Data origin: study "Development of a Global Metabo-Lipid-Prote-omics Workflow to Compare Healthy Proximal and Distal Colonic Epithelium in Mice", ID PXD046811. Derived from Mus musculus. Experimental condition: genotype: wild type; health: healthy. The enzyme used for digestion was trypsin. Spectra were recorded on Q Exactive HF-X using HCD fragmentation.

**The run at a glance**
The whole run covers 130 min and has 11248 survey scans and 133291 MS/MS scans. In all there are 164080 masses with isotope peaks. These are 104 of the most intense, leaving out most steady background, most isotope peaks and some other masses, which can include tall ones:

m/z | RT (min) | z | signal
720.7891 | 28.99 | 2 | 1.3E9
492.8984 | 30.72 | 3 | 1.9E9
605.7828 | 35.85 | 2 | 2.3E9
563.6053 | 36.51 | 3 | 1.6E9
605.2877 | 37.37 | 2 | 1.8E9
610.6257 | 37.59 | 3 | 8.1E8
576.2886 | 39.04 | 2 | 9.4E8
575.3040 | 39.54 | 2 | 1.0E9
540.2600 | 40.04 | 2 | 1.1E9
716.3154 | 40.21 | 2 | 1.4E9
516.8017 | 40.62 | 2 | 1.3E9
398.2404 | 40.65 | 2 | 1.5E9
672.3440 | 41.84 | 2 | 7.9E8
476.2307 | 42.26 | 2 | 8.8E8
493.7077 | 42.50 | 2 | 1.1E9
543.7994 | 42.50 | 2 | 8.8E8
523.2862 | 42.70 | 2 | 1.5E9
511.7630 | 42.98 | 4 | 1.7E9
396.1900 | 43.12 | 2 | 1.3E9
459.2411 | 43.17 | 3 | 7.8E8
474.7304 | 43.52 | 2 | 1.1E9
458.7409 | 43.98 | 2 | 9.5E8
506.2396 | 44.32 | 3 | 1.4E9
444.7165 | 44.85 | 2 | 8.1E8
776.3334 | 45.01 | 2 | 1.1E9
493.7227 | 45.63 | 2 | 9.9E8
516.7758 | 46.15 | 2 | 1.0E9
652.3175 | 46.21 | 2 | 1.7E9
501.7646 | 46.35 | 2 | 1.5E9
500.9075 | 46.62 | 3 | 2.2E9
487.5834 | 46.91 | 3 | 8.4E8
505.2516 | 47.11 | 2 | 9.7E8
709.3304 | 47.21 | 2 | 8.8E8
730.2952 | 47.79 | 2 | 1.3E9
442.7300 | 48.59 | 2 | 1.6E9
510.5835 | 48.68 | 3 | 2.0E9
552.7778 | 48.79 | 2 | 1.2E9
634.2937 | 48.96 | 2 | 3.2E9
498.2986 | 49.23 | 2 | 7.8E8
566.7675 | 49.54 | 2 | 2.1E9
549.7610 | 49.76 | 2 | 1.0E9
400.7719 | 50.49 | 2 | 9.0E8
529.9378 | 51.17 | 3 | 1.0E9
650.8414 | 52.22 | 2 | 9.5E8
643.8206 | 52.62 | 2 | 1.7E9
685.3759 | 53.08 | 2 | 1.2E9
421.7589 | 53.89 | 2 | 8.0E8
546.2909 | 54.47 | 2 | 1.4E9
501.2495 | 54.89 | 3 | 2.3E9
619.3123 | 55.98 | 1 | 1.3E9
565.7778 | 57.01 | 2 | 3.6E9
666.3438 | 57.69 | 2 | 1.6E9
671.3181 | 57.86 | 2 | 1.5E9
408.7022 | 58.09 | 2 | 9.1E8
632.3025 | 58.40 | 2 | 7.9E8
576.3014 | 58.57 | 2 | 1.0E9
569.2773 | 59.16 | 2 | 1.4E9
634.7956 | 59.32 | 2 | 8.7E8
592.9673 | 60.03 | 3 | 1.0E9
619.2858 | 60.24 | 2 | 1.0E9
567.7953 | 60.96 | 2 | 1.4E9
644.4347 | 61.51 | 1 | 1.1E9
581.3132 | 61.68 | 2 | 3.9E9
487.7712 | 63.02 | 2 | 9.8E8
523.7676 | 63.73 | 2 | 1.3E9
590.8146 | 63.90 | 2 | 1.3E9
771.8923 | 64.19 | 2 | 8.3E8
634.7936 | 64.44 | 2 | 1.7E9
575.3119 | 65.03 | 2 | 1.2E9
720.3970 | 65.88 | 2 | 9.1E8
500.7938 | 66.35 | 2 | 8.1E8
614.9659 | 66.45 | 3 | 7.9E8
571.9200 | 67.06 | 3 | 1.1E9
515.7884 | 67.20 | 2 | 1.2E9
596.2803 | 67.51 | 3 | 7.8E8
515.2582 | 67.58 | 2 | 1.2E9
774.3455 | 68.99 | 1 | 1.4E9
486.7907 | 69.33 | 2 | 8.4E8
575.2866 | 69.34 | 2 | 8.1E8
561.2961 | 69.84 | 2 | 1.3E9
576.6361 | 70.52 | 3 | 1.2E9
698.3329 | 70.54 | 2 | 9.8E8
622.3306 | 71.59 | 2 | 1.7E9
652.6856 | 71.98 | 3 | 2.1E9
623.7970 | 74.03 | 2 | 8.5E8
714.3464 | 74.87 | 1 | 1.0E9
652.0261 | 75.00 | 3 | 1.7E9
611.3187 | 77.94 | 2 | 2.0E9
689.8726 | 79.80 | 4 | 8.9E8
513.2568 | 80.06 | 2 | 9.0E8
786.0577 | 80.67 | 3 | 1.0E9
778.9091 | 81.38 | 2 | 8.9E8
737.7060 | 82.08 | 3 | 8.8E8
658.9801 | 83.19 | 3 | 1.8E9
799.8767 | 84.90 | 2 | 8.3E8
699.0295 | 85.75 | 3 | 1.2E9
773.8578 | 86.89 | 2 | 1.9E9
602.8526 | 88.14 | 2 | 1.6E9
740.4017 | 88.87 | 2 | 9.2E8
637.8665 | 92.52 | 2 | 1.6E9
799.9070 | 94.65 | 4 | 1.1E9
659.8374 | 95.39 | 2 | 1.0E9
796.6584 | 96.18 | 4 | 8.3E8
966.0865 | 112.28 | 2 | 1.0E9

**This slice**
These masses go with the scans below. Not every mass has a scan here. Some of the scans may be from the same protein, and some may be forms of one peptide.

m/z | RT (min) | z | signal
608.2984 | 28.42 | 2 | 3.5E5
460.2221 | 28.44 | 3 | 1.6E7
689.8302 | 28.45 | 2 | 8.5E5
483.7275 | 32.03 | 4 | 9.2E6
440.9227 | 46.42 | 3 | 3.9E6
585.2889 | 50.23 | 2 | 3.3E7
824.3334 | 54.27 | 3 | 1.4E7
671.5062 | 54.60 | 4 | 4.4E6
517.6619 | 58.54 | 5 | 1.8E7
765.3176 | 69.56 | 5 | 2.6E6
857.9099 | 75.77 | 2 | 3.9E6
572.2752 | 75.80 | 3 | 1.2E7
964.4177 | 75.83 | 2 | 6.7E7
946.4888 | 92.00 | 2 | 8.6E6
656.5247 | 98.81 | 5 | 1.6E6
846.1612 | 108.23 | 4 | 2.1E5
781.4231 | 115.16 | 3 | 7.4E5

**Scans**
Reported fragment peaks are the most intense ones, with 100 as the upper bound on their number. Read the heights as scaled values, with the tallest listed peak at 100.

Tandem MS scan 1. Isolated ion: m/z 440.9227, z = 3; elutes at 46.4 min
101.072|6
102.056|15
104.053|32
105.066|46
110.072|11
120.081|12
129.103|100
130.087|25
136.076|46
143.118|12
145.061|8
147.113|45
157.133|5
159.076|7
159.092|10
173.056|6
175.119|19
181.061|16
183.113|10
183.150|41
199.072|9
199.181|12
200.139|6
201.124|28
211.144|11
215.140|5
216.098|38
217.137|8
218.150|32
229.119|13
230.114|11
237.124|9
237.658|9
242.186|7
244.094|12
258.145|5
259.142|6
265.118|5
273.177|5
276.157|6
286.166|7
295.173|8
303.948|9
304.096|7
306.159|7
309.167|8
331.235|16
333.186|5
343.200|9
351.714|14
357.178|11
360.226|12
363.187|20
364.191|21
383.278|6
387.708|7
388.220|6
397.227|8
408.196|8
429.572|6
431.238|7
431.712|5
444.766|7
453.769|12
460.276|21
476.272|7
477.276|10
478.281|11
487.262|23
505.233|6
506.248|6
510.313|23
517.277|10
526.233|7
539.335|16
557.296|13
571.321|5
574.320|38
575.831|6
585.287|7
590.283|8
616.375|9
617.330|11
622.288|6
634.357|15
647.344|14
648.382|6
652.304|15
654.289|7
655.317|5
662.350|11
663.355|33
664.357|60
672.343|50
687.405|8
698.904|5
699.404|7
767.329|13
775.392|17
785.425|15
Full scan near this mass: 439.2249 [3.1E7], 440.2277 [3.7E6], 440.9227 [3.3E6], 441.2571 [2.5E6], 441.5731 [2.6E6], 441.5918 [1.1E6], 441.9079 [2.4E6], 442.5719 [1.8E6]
What it could be:
1. KKVYDLNEIAK, 99%
Protein: Ester hydrolase C11orf54 homolog (Q91V76)
Fragment ions:
- 102.06: E immonium
- 129.10: b2++
- 130.09: y1-NH3
- 136.08: Y immonium
- 147.11: y1
- 200.14: y2-H2O
- 201.12: y2-NH3
- 218.15: y2
- 309.17: b5-NH3++
- 331.24: y3
- 357.18: int. LNE
- 460.28: y4
- 557.30: y5-NH3
- 574.32: y5
- 617.33: b5-NH3
- 634.36: b5
- 687.41: y6

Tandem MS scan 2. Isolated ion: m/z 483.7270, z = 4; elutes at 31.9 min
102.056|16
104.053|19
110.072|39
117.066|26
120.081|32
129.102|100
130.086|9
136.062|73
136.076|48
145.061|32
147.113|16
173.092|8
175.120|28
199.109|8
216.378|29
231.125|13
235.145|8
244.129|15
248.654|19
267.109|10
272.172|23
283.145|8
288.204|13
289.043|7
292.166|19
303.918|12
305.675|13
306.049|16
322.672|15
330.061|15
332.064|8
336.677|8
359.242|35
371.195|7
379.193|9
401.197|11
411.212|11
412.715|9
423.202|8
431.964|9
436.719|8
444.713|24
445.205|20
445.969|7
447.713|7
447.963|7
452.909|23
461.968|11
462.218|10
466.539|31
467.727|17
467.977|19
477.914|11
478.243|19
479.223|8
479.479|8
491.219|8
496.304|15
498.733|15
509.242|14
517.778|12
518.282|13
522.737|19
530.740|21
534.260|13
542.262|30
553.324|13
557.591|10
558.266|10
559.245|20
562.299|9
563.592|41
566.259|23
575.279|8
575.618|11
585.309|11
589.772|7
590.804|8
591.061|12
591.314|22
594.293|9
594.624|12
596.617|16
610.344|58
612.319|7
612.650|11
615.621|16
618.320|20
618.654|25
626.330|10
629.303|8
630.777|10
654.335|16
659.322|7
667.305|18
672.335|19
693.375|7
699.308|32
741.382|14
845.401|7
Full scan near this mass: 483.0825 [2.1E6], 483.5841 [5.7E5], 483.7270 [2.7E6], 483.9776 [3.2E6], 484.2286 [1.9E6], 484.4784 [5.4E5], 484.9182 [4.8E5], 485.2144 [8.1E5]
What it could be:
1. SGVYKHEAGDM(ox)MGGHAIR, 90%
2. SGVYKHEAGDMM(ox)GGHAIR, 5%
Localization is not certain.
Protein: Cathepsin B (Ctsb, P10605)
Fragment ions under the best match:
- 102.06: E immonium
- 104.05: M immonium
- 110.07: H immonium
- 117.07: a2
- 136.08: Y immonium
- 145.06: b2
- 175.12: y1
- 244.13: b3
- 248.65: y4++
- 267.11: int. HE
- 288.20: y2
- 292.17: int. YK
- 305.68: y6++
- 336.68: b6++
- 359.24: y3
- 371.20: y7++
- 401.20: b7++
- 412.72: y8-CH4SO++
- 436.72: b8++
- 444.71: y8++
- 447.71: y16++++
- 447.96: y16++++ isotope
- 461.97: y17++++
- 462.22: y17++++ isotope
- 466.54: y13+++
- 467.73: precursor-CH4SO++++
- 467.98: precursor-CH4SO++++ isotope
- 479.22: precursor-H2O++++
- 479.48: precursor-NH3++++
- 496.30: y4
- 509.24: y14+++
- 522.74: b10++
- 530.74: y10++
- 534.26: y11-CH4SO++
- 553.32: y5
- 558.27: int. YKHE
- 563.59: y15+++
- 566.26: y11++
- 596.62: y16+++
- 610.34: y6
- 615.62: y17+++
- 630.78: y12++
- 654.34: b6-H2O
- 667.31: y13-CH4SO++
- 699.31: y13++
- 741.38: y7

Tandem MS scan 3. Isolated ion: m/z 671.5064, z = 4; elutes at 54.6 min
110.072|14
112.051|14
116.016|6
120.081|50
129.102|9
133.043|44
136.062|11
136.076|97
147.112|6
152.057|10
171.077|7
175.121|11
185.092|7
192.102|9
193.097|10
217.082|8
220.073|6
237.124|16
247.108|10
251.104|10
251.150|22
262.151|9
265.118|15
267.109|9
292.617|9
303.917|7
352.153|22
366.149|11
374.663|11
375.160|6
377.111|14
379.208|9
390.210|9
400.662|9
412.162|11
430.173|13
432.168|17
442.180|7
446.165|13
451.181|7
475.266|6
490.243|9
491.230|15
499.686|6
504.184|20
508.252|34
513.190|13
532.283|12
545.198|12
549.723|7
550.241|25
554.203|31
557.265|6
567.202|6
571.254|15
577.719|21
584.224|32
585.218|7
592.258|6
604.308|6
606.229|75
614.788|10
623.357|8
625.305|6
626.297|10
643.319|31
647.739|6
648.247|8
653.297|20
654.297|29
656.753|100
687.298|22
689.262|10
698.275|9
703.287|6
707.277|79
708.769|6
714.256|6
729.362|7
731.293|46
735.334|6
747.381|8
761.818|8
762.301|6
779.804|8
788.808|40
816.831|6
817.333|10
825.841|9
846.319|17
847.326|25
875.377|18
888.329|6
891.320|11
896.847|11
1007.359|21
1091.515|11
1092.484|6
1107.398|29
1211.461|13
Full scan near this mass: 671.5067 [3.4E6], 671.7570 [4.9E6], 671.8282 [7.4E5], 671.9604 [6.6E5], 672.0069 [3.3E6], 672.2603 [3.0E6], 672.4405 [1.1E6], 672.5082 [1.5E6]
What it could be:
1. C(cam)SQHAFC(cam)TDYTTGFC(cam)C(cam)HC(cam)QSR, 99%
Protein: Nidogen-2 (Nid2, O88322)
Fragment ions:
- 110.07: H immonium
- 120.08: F immonium
- 133.04: a1
- 136.08: Y immonium
- 175.12: y1
- 217.08: int. TD
- 220.07: a2
- 237.12: int. YT-CO
- 247.11: int. YT-H2O
- 262.15: y2
- 265.12: int. YT
- 267.11: y4-NH3++
- 292.62: b5++
- 366.15: b6++
- 377.11: int. C(cam)TD
- 390.21: y3
- 446.17: b7++
- 504.18: y7++
- 513.19: b4
- 545.20: b9-H2O++
- 550.24: y4
- 554.20: b9++
- 567.20: b5-NH3
- 577.72: y8++
- 584.22: b5
- 606.23: y9++
- 656.75: y10++
- 687.30: y5
- 698.28: y11-H2O++
- 707.28: y11++
- 731.29: b6
- 779.80: y12-H2O++
- 788.81: y12++
- 846.32: y13++
- 847.33: y6
- 888.33: y14-NH3++
- 891.32: b7
- 896.85: y14++
- 1007.36: y7
- 1107.40: b9
- 1211.46: y9

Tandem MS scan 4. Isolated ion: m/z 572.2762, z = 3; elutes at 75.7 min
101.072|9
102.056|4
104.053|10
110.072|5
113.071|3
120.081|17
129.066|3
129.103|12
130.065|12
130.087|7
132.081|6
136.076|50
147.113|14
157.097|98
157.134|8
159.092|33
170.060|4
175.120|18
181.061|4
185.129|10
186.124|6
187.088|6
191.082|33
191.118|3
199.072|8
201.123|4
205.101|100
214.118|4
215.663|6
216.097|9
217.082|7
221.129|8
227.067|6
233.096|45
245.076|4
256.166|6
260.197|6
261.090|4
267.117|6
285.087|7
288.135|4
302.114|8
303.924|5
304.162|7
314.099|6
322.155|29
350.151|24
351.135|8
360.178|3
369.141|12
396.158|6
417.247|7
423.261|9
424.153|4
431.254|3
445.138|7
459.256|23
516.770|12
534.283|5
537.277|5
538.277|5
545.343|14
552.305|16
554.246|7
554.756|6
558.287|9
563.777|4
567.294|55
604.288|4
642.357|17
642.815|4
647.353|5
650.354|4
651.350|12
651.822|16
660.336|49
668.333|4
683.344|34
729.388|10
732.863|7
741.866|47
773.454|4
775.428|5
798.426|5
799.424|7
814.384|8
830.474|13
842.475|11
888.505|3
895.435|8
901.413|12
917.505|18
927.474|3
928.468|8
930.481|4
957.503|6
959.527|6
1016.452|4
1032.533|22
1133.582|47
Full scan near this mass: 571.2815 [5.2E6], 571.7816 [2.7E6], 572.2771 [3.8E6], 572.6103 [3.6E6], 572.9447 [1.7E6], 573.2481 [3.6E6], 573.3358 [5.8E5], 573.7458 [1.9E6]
What it could be:
1. TMYWTDSGLDKIER, 99%
Protein: Nidogen-2 (Nid2, O88322)
Fragment ions:
- 102.06: E immonium
- 104.05: M immonium
- 136.08: Y immonium
- 159.09: W immonium
- 175.12: y1
- 199.07: int. TD-H2O
- 205.10: a2
- 217.08: int. TD
- 233.10: b2
- 288.14: int. WT
- 304.16: y2
- 322.16: int. YW-CO
- 350.15: int. YW
- 396.16: b3
- 417.25: y3
- 459.26: y8++
- 516.77: y9++
- 545.34: y4
- 558.29: y10-H2O++
- 567.29: y10++
- 642.36: y5-H2O
- 651.82: y11-NH3++
- 660.34: y11++
- 732.86: y12-H2O++
- 741.87: y12++
- 773.45: y6
- 830.47: y7
- 917.51: y8
- 1032.53: y9
- 1133.58: y10
Probably mixed in: EDSMMEYLK, charge 2, m/z 573.25; its peaks: y1 147.11, b2 245.08, y2 260.20, y3 423.26, y4 552.31, y5 683.34, y6 814.38, y7 901.41, y8 1016.45

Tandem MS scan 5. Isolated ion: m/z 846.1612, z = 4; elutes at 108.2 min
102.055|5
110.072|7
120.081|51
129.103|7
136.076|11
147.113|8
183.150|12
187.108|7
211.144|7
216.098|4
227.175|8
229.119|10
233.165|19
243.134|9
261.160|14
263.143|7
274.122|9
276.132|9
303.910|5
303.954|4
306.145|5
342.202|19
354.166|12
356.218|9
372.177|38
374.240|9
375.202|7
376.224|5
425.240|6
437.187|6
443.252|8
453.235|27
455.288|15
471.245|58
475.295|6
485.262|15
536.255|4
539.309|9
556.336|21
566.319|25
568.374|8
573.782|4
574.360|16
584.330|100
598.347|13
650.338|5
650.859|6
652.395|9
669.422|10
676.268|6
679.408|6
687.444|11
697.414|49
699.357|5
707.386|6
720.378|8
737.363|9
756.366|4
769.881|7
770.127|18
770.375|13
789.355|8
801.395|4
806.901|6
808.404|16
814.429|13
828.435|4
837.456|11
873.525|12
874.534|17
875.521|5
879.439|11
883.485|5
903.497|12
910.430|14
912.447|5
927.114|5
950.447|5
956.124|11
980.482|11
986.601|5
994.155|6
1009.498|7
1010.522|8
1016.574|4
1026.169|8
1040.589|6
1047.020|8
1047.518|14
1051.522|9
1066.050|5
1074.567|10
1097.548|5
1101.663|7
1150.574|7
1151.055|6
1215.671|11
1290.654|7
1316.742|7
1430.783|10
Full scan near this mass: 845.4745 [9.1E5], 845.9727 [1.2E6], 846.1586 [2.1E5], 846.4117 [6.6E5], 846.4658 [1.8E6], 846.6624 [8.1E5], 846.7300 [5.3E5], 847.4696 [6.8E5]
What it could be:
1. TGFPLSGSSFTPTHAFLATWEHVGAYEEVSR, 90%
Protein: Nidogen-2 (Nid2, O88322)
Fragment ions:
- 102.06: E immonium
- 110.07: H immonium
- 120.08: F immonium
- 136.08: Y immonium
- 306.15: b3
- 573.78: y10++
- 769.88: y28++++
- 770.13: y28++++ isotope
- 770.38: y28++++ 2nd isotope
- 910.43: y8
- 927.11: y25+++
- 956.12: y26+++
- 1009.50: y9
- 1026.17: y28+++
- 1051.52: y18++
- 1150.57: y20++
Probably mixed in: IFNTNNLWISLGAVK, charge 2, m/z 845.47; its peaks: y1 147.11, b2 261.16, y4 374.24, b3 375.20, y6 574.36, y7 687.44, y8 873.53, y9 986.60

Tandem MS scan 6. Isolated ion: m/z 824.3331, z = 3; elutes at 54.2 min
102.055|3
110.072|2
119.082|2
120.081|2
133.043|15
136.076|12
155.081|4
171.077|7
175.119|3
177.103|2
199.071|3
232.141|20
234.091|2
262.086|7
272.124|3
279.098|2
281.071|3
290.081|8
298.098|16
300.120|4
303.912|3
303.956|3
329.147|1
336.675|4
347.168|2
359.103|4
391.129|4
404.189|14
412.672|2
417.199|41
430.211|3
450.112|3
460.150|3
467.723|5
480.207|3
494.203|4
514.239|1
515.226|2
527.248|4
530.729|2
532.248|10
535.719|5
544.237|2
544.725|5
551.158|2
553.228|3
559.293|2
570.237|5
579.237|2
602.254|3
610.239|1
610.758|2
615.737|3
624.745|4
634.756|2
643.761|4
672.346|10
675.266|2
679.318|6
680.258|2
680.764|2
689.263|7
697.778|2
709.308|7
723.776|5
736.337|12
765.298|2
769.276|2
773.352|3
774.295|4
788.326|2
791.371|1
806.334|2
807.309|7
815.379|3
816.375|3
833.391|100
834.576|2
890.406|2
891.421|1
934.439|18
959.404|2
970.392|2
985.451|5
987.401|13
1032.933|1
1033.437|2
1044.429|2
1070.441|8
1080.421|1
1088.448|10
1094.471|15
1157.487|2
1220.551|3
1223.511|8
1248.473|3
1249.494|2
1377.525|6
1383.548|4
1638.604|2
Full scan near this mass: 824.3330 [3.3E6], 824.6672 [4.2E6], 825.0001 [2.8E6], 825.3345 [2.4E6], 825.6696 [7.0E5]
What it could be:
1. C(cam)HPGTGVDYTC(cam)EC(cam)TPGFQGDGR, 99%
Protein: Nidogen-2 (Nid2, O88322)
Fragment ions:
- 102.06: E immonium
- 110.07: H immonium
- 120.08: F immonium
- 133.04: a1
- 136.08: Y immonium
- 155.08: int. PG
- 175.12: y1
- 232.14: y2
- 234.09: int. TC(cam)-CO
- 262.09: int. TC(cam)
- 272.12: int. GVD
- 279.10: int. DY
- 290.08: int. C(cam)E
- 298.10: b2
- 347.17: y3
- 391.13: int. TC(cam)E
- 404.19: y4
- 412.67: b8++
- 417.20: y8++
- 430.21: int. PGFQ
- 450.11: int. C(cam)EC(cam)
- 467.72: y9++
- 494.20: b9++
- 514.24: y5-H2O
- 515.23: y5-NH3
- 527.25: int. PGTGVD
- 532.25: y5
- 535.72: b10-H2O++
- 544.73: b10++
- 551.16: int. TC(cam)EC(cam)
- 602.25: int. PGFQGD
- 610.24: b6
- 615.74: b11-H2O++
- 624.75: b11++
- 679.32: y6
- 680.26: b12-H2O++
- 680.76: b12-H2O++ isotope
- 689.26: b12++
- 709.31: b7
- 736.34: y7
- 769.28: b13++
- 806.33: b8-H2O
- 815.38: y8-H2O
- 833.39: y8
- 934.44: y9
- 959.40: a9
- 987.40: b9
- 1070.44: b10-H2O
- 1088.45: b10
- 1094.47: y10
- 1223.51: y11
- 1248.47: b11
- 1377.53: b12
- 1383.55: y12
- 1638.60: b14

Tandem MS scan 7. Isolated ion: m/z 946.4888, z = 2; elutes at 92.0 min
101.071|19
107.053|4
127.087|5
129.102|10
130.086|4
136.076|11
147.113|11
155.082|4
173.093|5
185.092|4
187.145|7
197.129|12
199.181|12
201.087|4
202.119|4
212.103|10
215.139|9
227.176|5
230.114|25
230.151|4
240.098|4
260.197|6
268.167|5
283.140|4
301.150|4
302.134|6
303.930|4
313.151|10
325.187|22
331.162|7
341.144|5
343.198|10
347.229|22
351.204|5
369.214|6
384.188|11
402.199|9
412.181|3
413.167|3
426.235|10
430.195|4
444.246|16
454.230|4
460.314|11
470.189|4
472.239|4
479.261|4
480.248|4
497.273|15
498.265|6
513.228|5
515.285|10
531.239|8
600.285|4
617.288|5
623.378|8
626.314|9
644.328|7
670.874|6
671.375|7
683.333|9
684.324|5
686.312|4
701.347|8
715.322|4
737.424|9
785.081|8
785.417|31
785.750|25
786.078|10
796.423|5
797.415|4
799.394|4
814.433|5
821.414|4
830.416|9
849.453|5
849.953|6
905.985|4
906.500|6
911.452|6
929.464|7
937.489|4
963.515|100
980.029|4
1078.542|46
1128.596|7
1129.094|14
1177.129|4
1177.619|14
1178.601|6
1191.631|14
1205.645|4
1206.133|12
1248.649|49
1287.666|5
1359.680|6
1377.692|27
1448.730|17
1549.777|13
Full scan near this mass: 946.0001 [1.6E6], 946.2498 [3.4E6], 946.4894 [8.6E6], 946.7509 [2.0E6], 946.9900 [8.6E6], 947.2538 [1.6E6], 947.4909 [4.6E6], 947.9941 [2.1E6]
What it could be:
1. ITQTAEGLDPENYLSIK, 99%
Protein: Nidogen-2 (Nid2, O88322)
Fragment ions:
- 101.07: Q immonium
- 129.10: y1-H2O
- 130.09: y1-NH3
- 136.08: Y immonium
- 147.11: y1
- 155.08: int. TA-H2O
- 173.09: int. TA
- 187.15: a2
- 197.13: b2-H2O
- 201.09: int. AE
- 202.12: int. TQ-CO
- 212.10: int. TQ-H2O
- 215.14: b2
- 230.11: int. TQ
- 260.20: y2
- 283.14: int. QTA-H2O
- 301.15: int. QTA
- 302.13: int. TAE
- 313.15: int. TQT-H2O
- 325.19: b3-H2O
- 331.16: int. TQT
- 341.14: int. PEN
- 343.20: b3
- 347.23: y3
- 402.20: int. TQTA
- 426.24: b4-H2O
- 430.20: int. QTAE
- 444.25: b4
- 460.31: y4
- 497.27: b5-H2O
- 515.29: b5
- 623.38: y5
- 626.31: b6-H2O
- 644.33: b6
- 683.33: b7-H2O
- 684.32: b7-NH3
- 701.35: b7
- 737.42: y6
- 796.42: b8-H2O
- 814.43: b8
- 830.42: y15-H2O++
- 911.45: b9-H2O
- 929.46: b9
- 937.49: precursor-H2O++
- 963.52: y8
- 1078.54: y9
- 1191.63: y10
- 1248.65: y11
- 1359.68: y12-H2O
- 1377.69: y12
- 1448.73: y13
- 1549.78: y14

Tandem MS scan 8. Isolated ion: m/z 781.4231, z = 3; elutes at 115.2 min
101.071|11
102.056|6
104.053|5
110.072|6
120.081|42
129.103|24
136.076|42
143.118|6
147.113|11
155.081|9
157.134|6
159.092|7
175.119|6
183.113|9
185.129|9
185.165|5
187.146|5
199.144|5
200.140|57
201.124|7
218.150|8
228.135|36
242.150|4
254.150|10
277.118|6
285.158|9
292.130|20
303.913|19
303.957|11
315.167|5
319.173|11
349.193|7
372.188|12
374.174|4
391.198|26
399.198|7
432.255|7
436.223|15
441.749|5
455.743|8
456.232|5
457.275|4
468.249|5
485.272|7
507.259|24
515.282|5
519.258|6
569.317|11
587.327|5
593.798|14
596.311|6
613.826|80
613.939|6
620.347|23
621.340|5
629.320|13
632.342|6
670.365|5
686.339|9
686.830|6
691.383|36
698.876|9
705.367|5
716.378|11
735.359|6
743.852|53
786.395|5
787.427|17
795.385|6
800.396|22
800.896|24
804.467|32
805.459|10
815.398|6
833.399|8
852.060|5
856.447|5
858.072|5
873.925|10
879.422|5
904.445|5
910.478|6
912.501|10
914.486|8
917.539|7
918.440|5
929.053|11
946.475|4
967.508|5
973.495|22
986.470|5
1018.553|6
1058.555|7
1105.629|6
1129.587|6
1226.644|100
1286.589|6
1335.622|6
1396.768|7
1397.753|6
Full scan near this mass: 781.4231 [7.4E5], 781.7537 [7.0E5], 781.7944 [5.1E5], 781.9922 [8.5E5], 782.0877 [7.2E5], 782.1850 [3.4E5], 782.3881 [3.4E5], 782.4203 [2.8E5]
What it could be:
1. NLYQLSNLGIPGVWAFHIGSR, 99%
Protein: Nidogen-2 (Nid2, O88322)
Fragment ions:
- 101.07: Q immonium
- 110.07: H immonium
- 120.08: F immonium
- 136.08: Y immonium
- 155.08: int. PG
- 159.09: W immonium
- 175.12: y1
- 183.11: int. LS-H2O
- 200.14: a2
- 201.12: int. LS
- 228.14: b2
- 242.15: int. QL
- 254.15: int. PGV
- 285.16: y5++
- 292.13: int. YQ
- 315.17: int. LSN
- 319.17: y3
- 372.19: int. SNLG
- 374.17: b3-NH3
- 391.20: b3
- 432.26: y4
- 519.26: b4
- 569.32: y5
- 613.83: y11++
- 632.34: b5
- 670.37: y12++
- 698.88: y13++
- 716.38: y6
- 787.43: y7
- 815.40: b7-H2O
- 833.40: b7
- 912.50: y17++
- 967.51: y18-H2O++
- 973.50: y8
- 1129.59: y10
- 1226.64: y11
- 1396.77: y13

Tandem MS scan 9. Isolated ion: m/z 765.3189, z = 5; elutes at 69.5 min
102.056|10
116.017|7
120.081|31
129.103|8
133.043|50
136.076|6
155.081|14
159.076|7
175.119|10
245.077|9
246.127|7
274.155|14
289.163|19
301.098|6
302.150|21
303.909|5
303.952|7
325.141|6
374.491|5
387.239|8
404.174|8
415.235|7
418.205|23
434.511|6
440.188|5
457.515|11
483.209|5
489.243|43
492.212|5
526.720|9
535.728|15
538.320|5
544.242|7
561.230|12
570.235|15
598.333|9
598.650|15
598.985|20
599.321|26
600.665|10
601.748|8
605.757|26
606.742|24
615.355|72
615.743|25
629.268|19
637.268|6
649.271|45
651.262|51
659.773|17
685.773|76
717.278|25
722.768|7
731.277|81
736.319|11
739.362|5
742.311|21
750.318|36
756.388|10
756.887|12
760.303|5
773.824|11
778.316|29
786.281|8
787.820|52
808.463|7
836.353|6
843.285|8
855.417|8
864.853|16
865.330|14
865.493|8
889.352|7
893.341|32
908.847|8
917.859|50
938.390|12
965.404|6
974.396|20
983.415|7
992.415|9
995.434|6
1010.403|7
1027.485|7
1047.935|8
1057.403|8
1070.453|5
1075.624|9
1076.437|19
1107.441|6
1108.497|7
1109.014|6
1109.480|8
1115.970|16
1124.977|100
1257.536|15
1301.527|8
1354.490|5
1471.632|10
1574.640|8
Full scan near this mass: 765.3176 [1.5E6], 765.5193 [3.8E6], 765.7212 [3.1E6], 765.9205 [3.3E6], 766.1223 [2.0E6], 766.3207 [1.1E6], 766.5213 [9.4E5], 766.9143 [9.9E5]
What it could be:
1. C(cam)IHHGGSSFSC(cam)AC(cam)LPGFIGTGHQC(cam)SDVDEC(cam)AENR, 99%
Protein: Nidogen-2 (Nid2, O88322)
Fragment ions:
- 102.06: E immonium
- 120.08: F immonium
- 133.04: a1
- 155.08: int. PG
- 159.08: int. GT
- 175.12: y1
- 245.08: int. DE
- 246.13: a2
- 289.16: y2
- 302.15: int. PGF
- 325.14: y5++
- 415.24: int. LPGF
- 418.21: y3
- 434.51: b12+++
- 483.21: b9-H2O++
- 489.24: y4
- 492.21: b9++
- 526.72: b10-H2O++
- 535.73: b10++
- 606.74: b11-H2O++
- 615.74: b11++
- 649.27: y5
- 651.26: b12++
- 731.28: b13++
- 750.32: y20+++
- 760.30: y6-H2O
- 778.32: y6
- 787.82: b14++
- 836.35: b8
- 864.85: b16++
- 889.35: y15++
- 893.34: y7
- 908.85: y16-H2O++
- 917.86: y16++
- 938.39: b17++
- 965.40: b9-H2O
- 974.40: y17++
- 983.42: b9
- 992.42: y8
- 1047.94: y18++
- 1070.45: b10
- 1076.44: y19++
- 1107.44: y9
- 1115.97: y20-H2O++
- 1124.98: y20++
- 1301.53: b12
- 1354.49: y11
- 1574.64: b14

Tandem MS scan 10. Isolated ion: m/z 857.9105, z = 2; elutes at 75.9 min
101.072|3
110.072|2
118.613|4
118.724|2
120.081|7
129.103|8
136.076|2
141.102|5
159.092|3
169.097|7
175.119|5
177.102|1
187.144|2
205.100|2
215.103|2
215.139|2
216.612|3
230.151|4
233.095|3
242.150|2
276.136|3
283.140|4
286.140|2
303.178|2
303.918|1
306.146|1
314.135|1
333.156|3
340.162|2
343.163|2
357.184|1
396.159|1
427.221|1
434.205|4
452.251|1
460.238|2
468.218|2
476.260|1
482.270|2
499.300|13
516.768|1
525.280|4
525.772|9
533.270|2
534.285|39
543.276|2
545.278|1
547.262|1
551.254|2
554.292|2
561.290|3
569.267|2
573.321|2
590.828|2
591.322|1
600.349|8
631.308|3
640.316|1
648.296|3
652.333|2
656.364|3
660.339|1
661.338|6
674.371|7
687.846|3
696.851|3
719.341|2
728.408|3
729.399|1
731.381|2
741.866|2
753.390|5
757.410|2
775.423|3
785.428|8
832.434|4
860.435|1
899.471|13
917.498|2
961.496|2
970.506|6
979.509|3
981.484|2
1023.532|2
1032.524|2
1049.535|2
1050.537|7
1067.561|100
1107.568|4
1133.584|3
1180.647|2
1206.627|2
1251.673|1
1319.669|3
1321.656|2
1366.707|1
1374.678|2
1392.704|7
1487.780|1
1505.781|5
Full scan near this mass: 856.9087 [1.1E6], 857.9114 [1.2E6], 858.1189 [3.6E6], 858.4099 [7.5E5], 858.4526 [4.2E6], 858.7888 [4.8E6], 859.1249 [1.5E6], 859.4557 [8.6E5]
Same neutral mass as scan 4, at another charge and at about the same time. The peaks in common include scan 4's b3, y1, y8, y9, y9++, y10, y11++ and y12++.
What it could be:
1. TMYWTDSGLDKIER, 90%
Protein: Nidogen-2 (Nid2, O88322)
Fragment ions:
- 136.08: Y immonium
- 159.09: W immonium
- 175.12: y1
- 205.10: a2
- 233.10: b2
- 396.16: b3
- 516.77: y9++
- 660.34: y11++
- 741.87: y12++
- 917.50: y8
- 1032.52: y9
- 1133.58: y10
- 1319.67: y11
Probably mixed in: TKTETITGFQVDAIPANGQTPVQR, charge 3, m/z 858.12; its peaks: b2 230.15, y2 303.18, b4 460.24, y4 499.30, b5 561.29, y5 600.35, b6 674.37, y6 728.41, b7 775.42, y7 785.43, y8 899.47, y9 970.51, b9 979.51, y10 1067.56, b10 1107.57, y11 1180.65, b12 1321.66, y13 1366.71, b13 1392.70, b14 1505.78

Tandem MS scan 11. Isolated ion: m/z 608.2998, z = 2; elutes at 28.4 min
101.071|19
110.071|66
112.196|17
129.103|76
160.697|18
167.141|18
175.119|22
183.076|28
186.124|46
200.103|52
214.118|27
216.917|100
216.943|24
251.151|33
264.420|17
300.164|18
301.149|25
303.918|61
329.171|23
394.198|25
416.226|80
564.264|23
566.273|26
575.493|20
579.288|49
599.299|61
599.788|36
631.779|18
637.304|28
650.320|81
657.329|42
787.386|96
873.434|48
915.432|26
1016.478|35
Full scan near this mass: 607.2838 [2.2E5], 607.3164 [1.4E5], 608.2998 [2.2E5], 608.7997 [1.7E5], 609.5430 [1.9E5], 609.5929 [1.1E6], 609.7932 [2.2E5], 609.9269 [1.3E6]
What it could be:
1. AQTQHAYPGSR, 99%
Protein: Nidogen-2 (Nid2, O88322)
Fragment ions:
- 101.07: Q immonium
- 110.07: H immonium
- 175.12: y1
- 183.08: b2-NH3
- 200.10: b2
- 301.15: b3
- 394.20: y7++
- 416.23: y4
- 564.26: y10-NH3++
- 566.27: b5
- 579.29: y5
- 599.30: precursor-H2O++
- 599.79: precursor-NH3++
- 637.30: b6
- 650.32: y6
- 787.39: y7
- 915.43: y8
- 1016.48: y9

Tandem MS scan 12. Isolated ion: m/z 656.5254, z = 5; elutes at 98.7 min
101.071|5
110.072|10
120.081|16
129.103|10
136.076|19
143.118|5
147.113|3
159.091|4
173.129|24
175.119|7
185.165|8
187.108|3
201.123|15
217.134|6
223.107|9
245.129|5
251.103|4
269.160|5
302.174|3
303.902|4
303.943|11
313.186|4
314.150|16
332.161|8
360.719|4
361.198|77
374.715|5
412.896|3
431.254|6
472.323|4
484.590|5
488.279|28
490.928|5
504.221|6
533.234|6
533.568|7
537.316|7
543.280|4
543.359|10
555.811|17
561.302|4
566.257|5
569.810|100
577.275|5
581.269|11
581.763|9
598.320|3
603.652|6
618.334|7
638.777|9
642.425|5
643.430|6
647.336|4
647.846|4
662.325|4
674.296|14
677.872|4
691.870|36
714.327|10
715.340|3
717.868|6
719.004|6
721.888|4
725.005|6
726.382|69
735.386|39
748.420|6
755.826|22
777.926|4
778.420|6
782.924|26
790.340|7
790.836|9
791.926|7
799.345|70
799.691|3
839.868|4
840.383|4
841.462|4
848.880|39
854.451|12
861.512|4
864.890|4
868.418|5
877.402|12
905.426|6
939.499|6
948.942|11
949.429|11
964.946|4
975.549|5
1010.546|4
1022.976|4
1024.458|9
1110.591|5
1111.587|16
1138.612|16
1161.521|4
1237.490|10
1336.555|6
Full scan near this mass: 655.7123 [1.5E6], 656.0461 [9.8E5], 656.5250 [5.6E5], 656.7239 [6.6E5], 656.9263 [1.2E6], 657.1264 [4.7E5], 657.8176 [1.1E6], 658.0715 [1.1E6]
What it could be:
1. RVIQNHLNYPFSIVSYADHFYHTDWR, 99%
Protein: Nidogen-2 (Nid2, O88322)
Fragment ions:
- 101.07: Q immonium
- 110.07: H immonium
- 120.08: F immonium
- 136.08: Y immonium
- 159.09: W immonium
- 173.13: int. SI-CO
- 175.12: y1
- 187.11: int. VS
- 201.12: int. SI
- 217.13: int. PF-CO
- 223.11: int. SY-CO
- 245.13: int. PF
- 251.10: int. SY
- 314.15: int. PFS-H2O
- 332.16: int. PFS
- 361.20: y2
- 374.72: b6++
- 431.25: b7++
- 488.28: b8++
- 504.22: y11+++
- 533.23: y12+++
- 533.57: y12+++ isotope
- 566.26: y13+++
- 569.81: b9++
- 577.28: y4
- 581.27: y8++
- 618.33: b10++
- 638.78: y9++
- 674.30: y10++
- 691.87: b11++
- 714.33: y5
- 726.38: b12-H2O++
- 735.39: b12++
- 748.42: b6
- 755.83: y11++
- 782.92: b13-H2O++
- 790.34: y12-H2O++
- 790.84: y12-NH3++
- 791.93: b13++
- 799.35: y12++
- 839.87: y13-H2O++
- 841.46: b14++
- 848.88: y13++
- 861.51: b7
- 877.40: y6
- 905.43: y14++
- 948.94: y15++
- 975.55: b8
- 1024.46: y7
- 1138.61: b9
- 1161.52: y8

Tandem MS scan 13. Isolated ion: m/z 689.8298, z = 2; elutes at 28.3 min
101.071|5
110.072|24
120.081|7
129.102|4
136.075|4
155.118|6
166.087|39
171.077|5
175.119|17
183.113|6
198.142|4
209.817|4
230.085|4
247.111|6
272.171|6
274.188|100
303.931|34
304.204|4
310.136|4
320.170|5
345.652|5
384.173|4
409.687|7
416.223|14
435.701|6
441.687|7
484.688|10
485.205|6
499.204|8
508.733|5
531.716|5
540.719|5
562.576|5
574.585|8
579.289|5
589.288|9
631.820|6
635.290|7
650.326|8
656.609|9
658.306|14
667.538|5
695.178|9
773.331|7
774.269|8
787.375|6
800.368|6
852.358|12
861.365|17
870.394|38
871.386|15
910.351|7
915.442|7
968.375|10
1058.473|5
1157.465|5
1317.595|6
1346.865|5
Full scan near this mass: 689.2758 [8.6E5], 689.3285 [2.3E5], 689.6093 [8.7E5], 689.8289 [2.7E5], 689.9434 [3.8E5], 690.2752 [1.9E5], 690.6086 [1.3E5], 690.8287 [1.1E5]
Against scan 11, the neutral mass is about 163.06 Da heavier. The two peak together, so the shorter may have broken off the longer in the ion source. Recurring here: scan 11's y1, y4, y5, y6, y7 and y8. Moved by the same mass: scan 11's b6 to 800.37 (b7 here).
What it could be:
1. YAQTQHAYPGSR, 99%
Protein: Nidogen-2 (Nid2, O88322)
Fragment ions:
- 101.07: Q immonium
- 110.07: H immonium
- 136.08: Y immonium
- 175.12: y1
- 416.22: y4
- 579.29: y5
- 650.33: y6
- 787.38: y7
- 800.37: b7
- 915.44: y8

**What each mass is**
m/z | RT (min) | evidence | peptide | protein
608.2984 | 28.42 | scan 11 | AQTQHAYPGSR | Nid2
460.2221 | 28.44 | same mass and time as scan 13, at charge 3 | YAQTQHAYPGSR | Nid2
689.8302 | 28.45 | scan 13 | YAQTQHAYPGSR | Nid2
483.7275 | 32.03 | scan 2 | SGVYKHEAGDM(ox)MGGHAIR (site uncertain) | Ctsb
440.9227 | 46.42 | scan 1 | KKVYDLNEIAK | Ester hydrolase C11orf54 homolog (Q91V76)
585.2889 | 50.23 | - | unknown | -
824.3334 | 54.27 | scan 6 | C(cam)HPGTGVDYTC(cam)EC(cam)TPGFQGDGR | Nid2
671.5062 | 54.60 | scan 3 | C(cam)SQHAFC(cam)TDYTTGFC(cam)C(cam)HC(cam)QSR | Nid2
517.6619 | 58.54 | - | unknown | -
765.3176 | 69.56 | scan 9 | C(cam)IHHGGSSFSC(cam)AC(cam)LPGFIGTGHQC(cam)SDVDEC(cam)AENR | Nid2
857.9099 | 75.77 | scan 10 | TMYWTDSGLDKIER | Nid2
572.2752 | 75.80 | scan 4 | TMYWTDSGLDKIER | Nid2
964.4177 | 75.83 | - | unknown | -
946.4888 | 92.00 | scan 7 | ITQTAEGLDPENYLSIK | Nid2
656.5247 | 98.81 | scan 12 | RVIQNHLNYPFSIVSYADHFYHTDWR | Nid2
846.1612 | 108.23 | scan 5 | TGFPLSGSSFTPTHAFLATWEHVGAYEEVSR | Nid2
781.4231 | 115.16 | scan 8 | NLYQLSNLGIPGVWAFHIGSR | Nid2

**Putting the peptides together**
- Scans 3, 4, 5, 6, 7, 8, 9, 10, 11, 12 and 13: 10 peptides of Nidogen-2 (Nid2, O88322). These scans cover residues 142-172, 254-274, 518-538, 652-668, 799-820, 890-923, 974-985, 1227-1240 and 1337-1362 of its 1403 residues.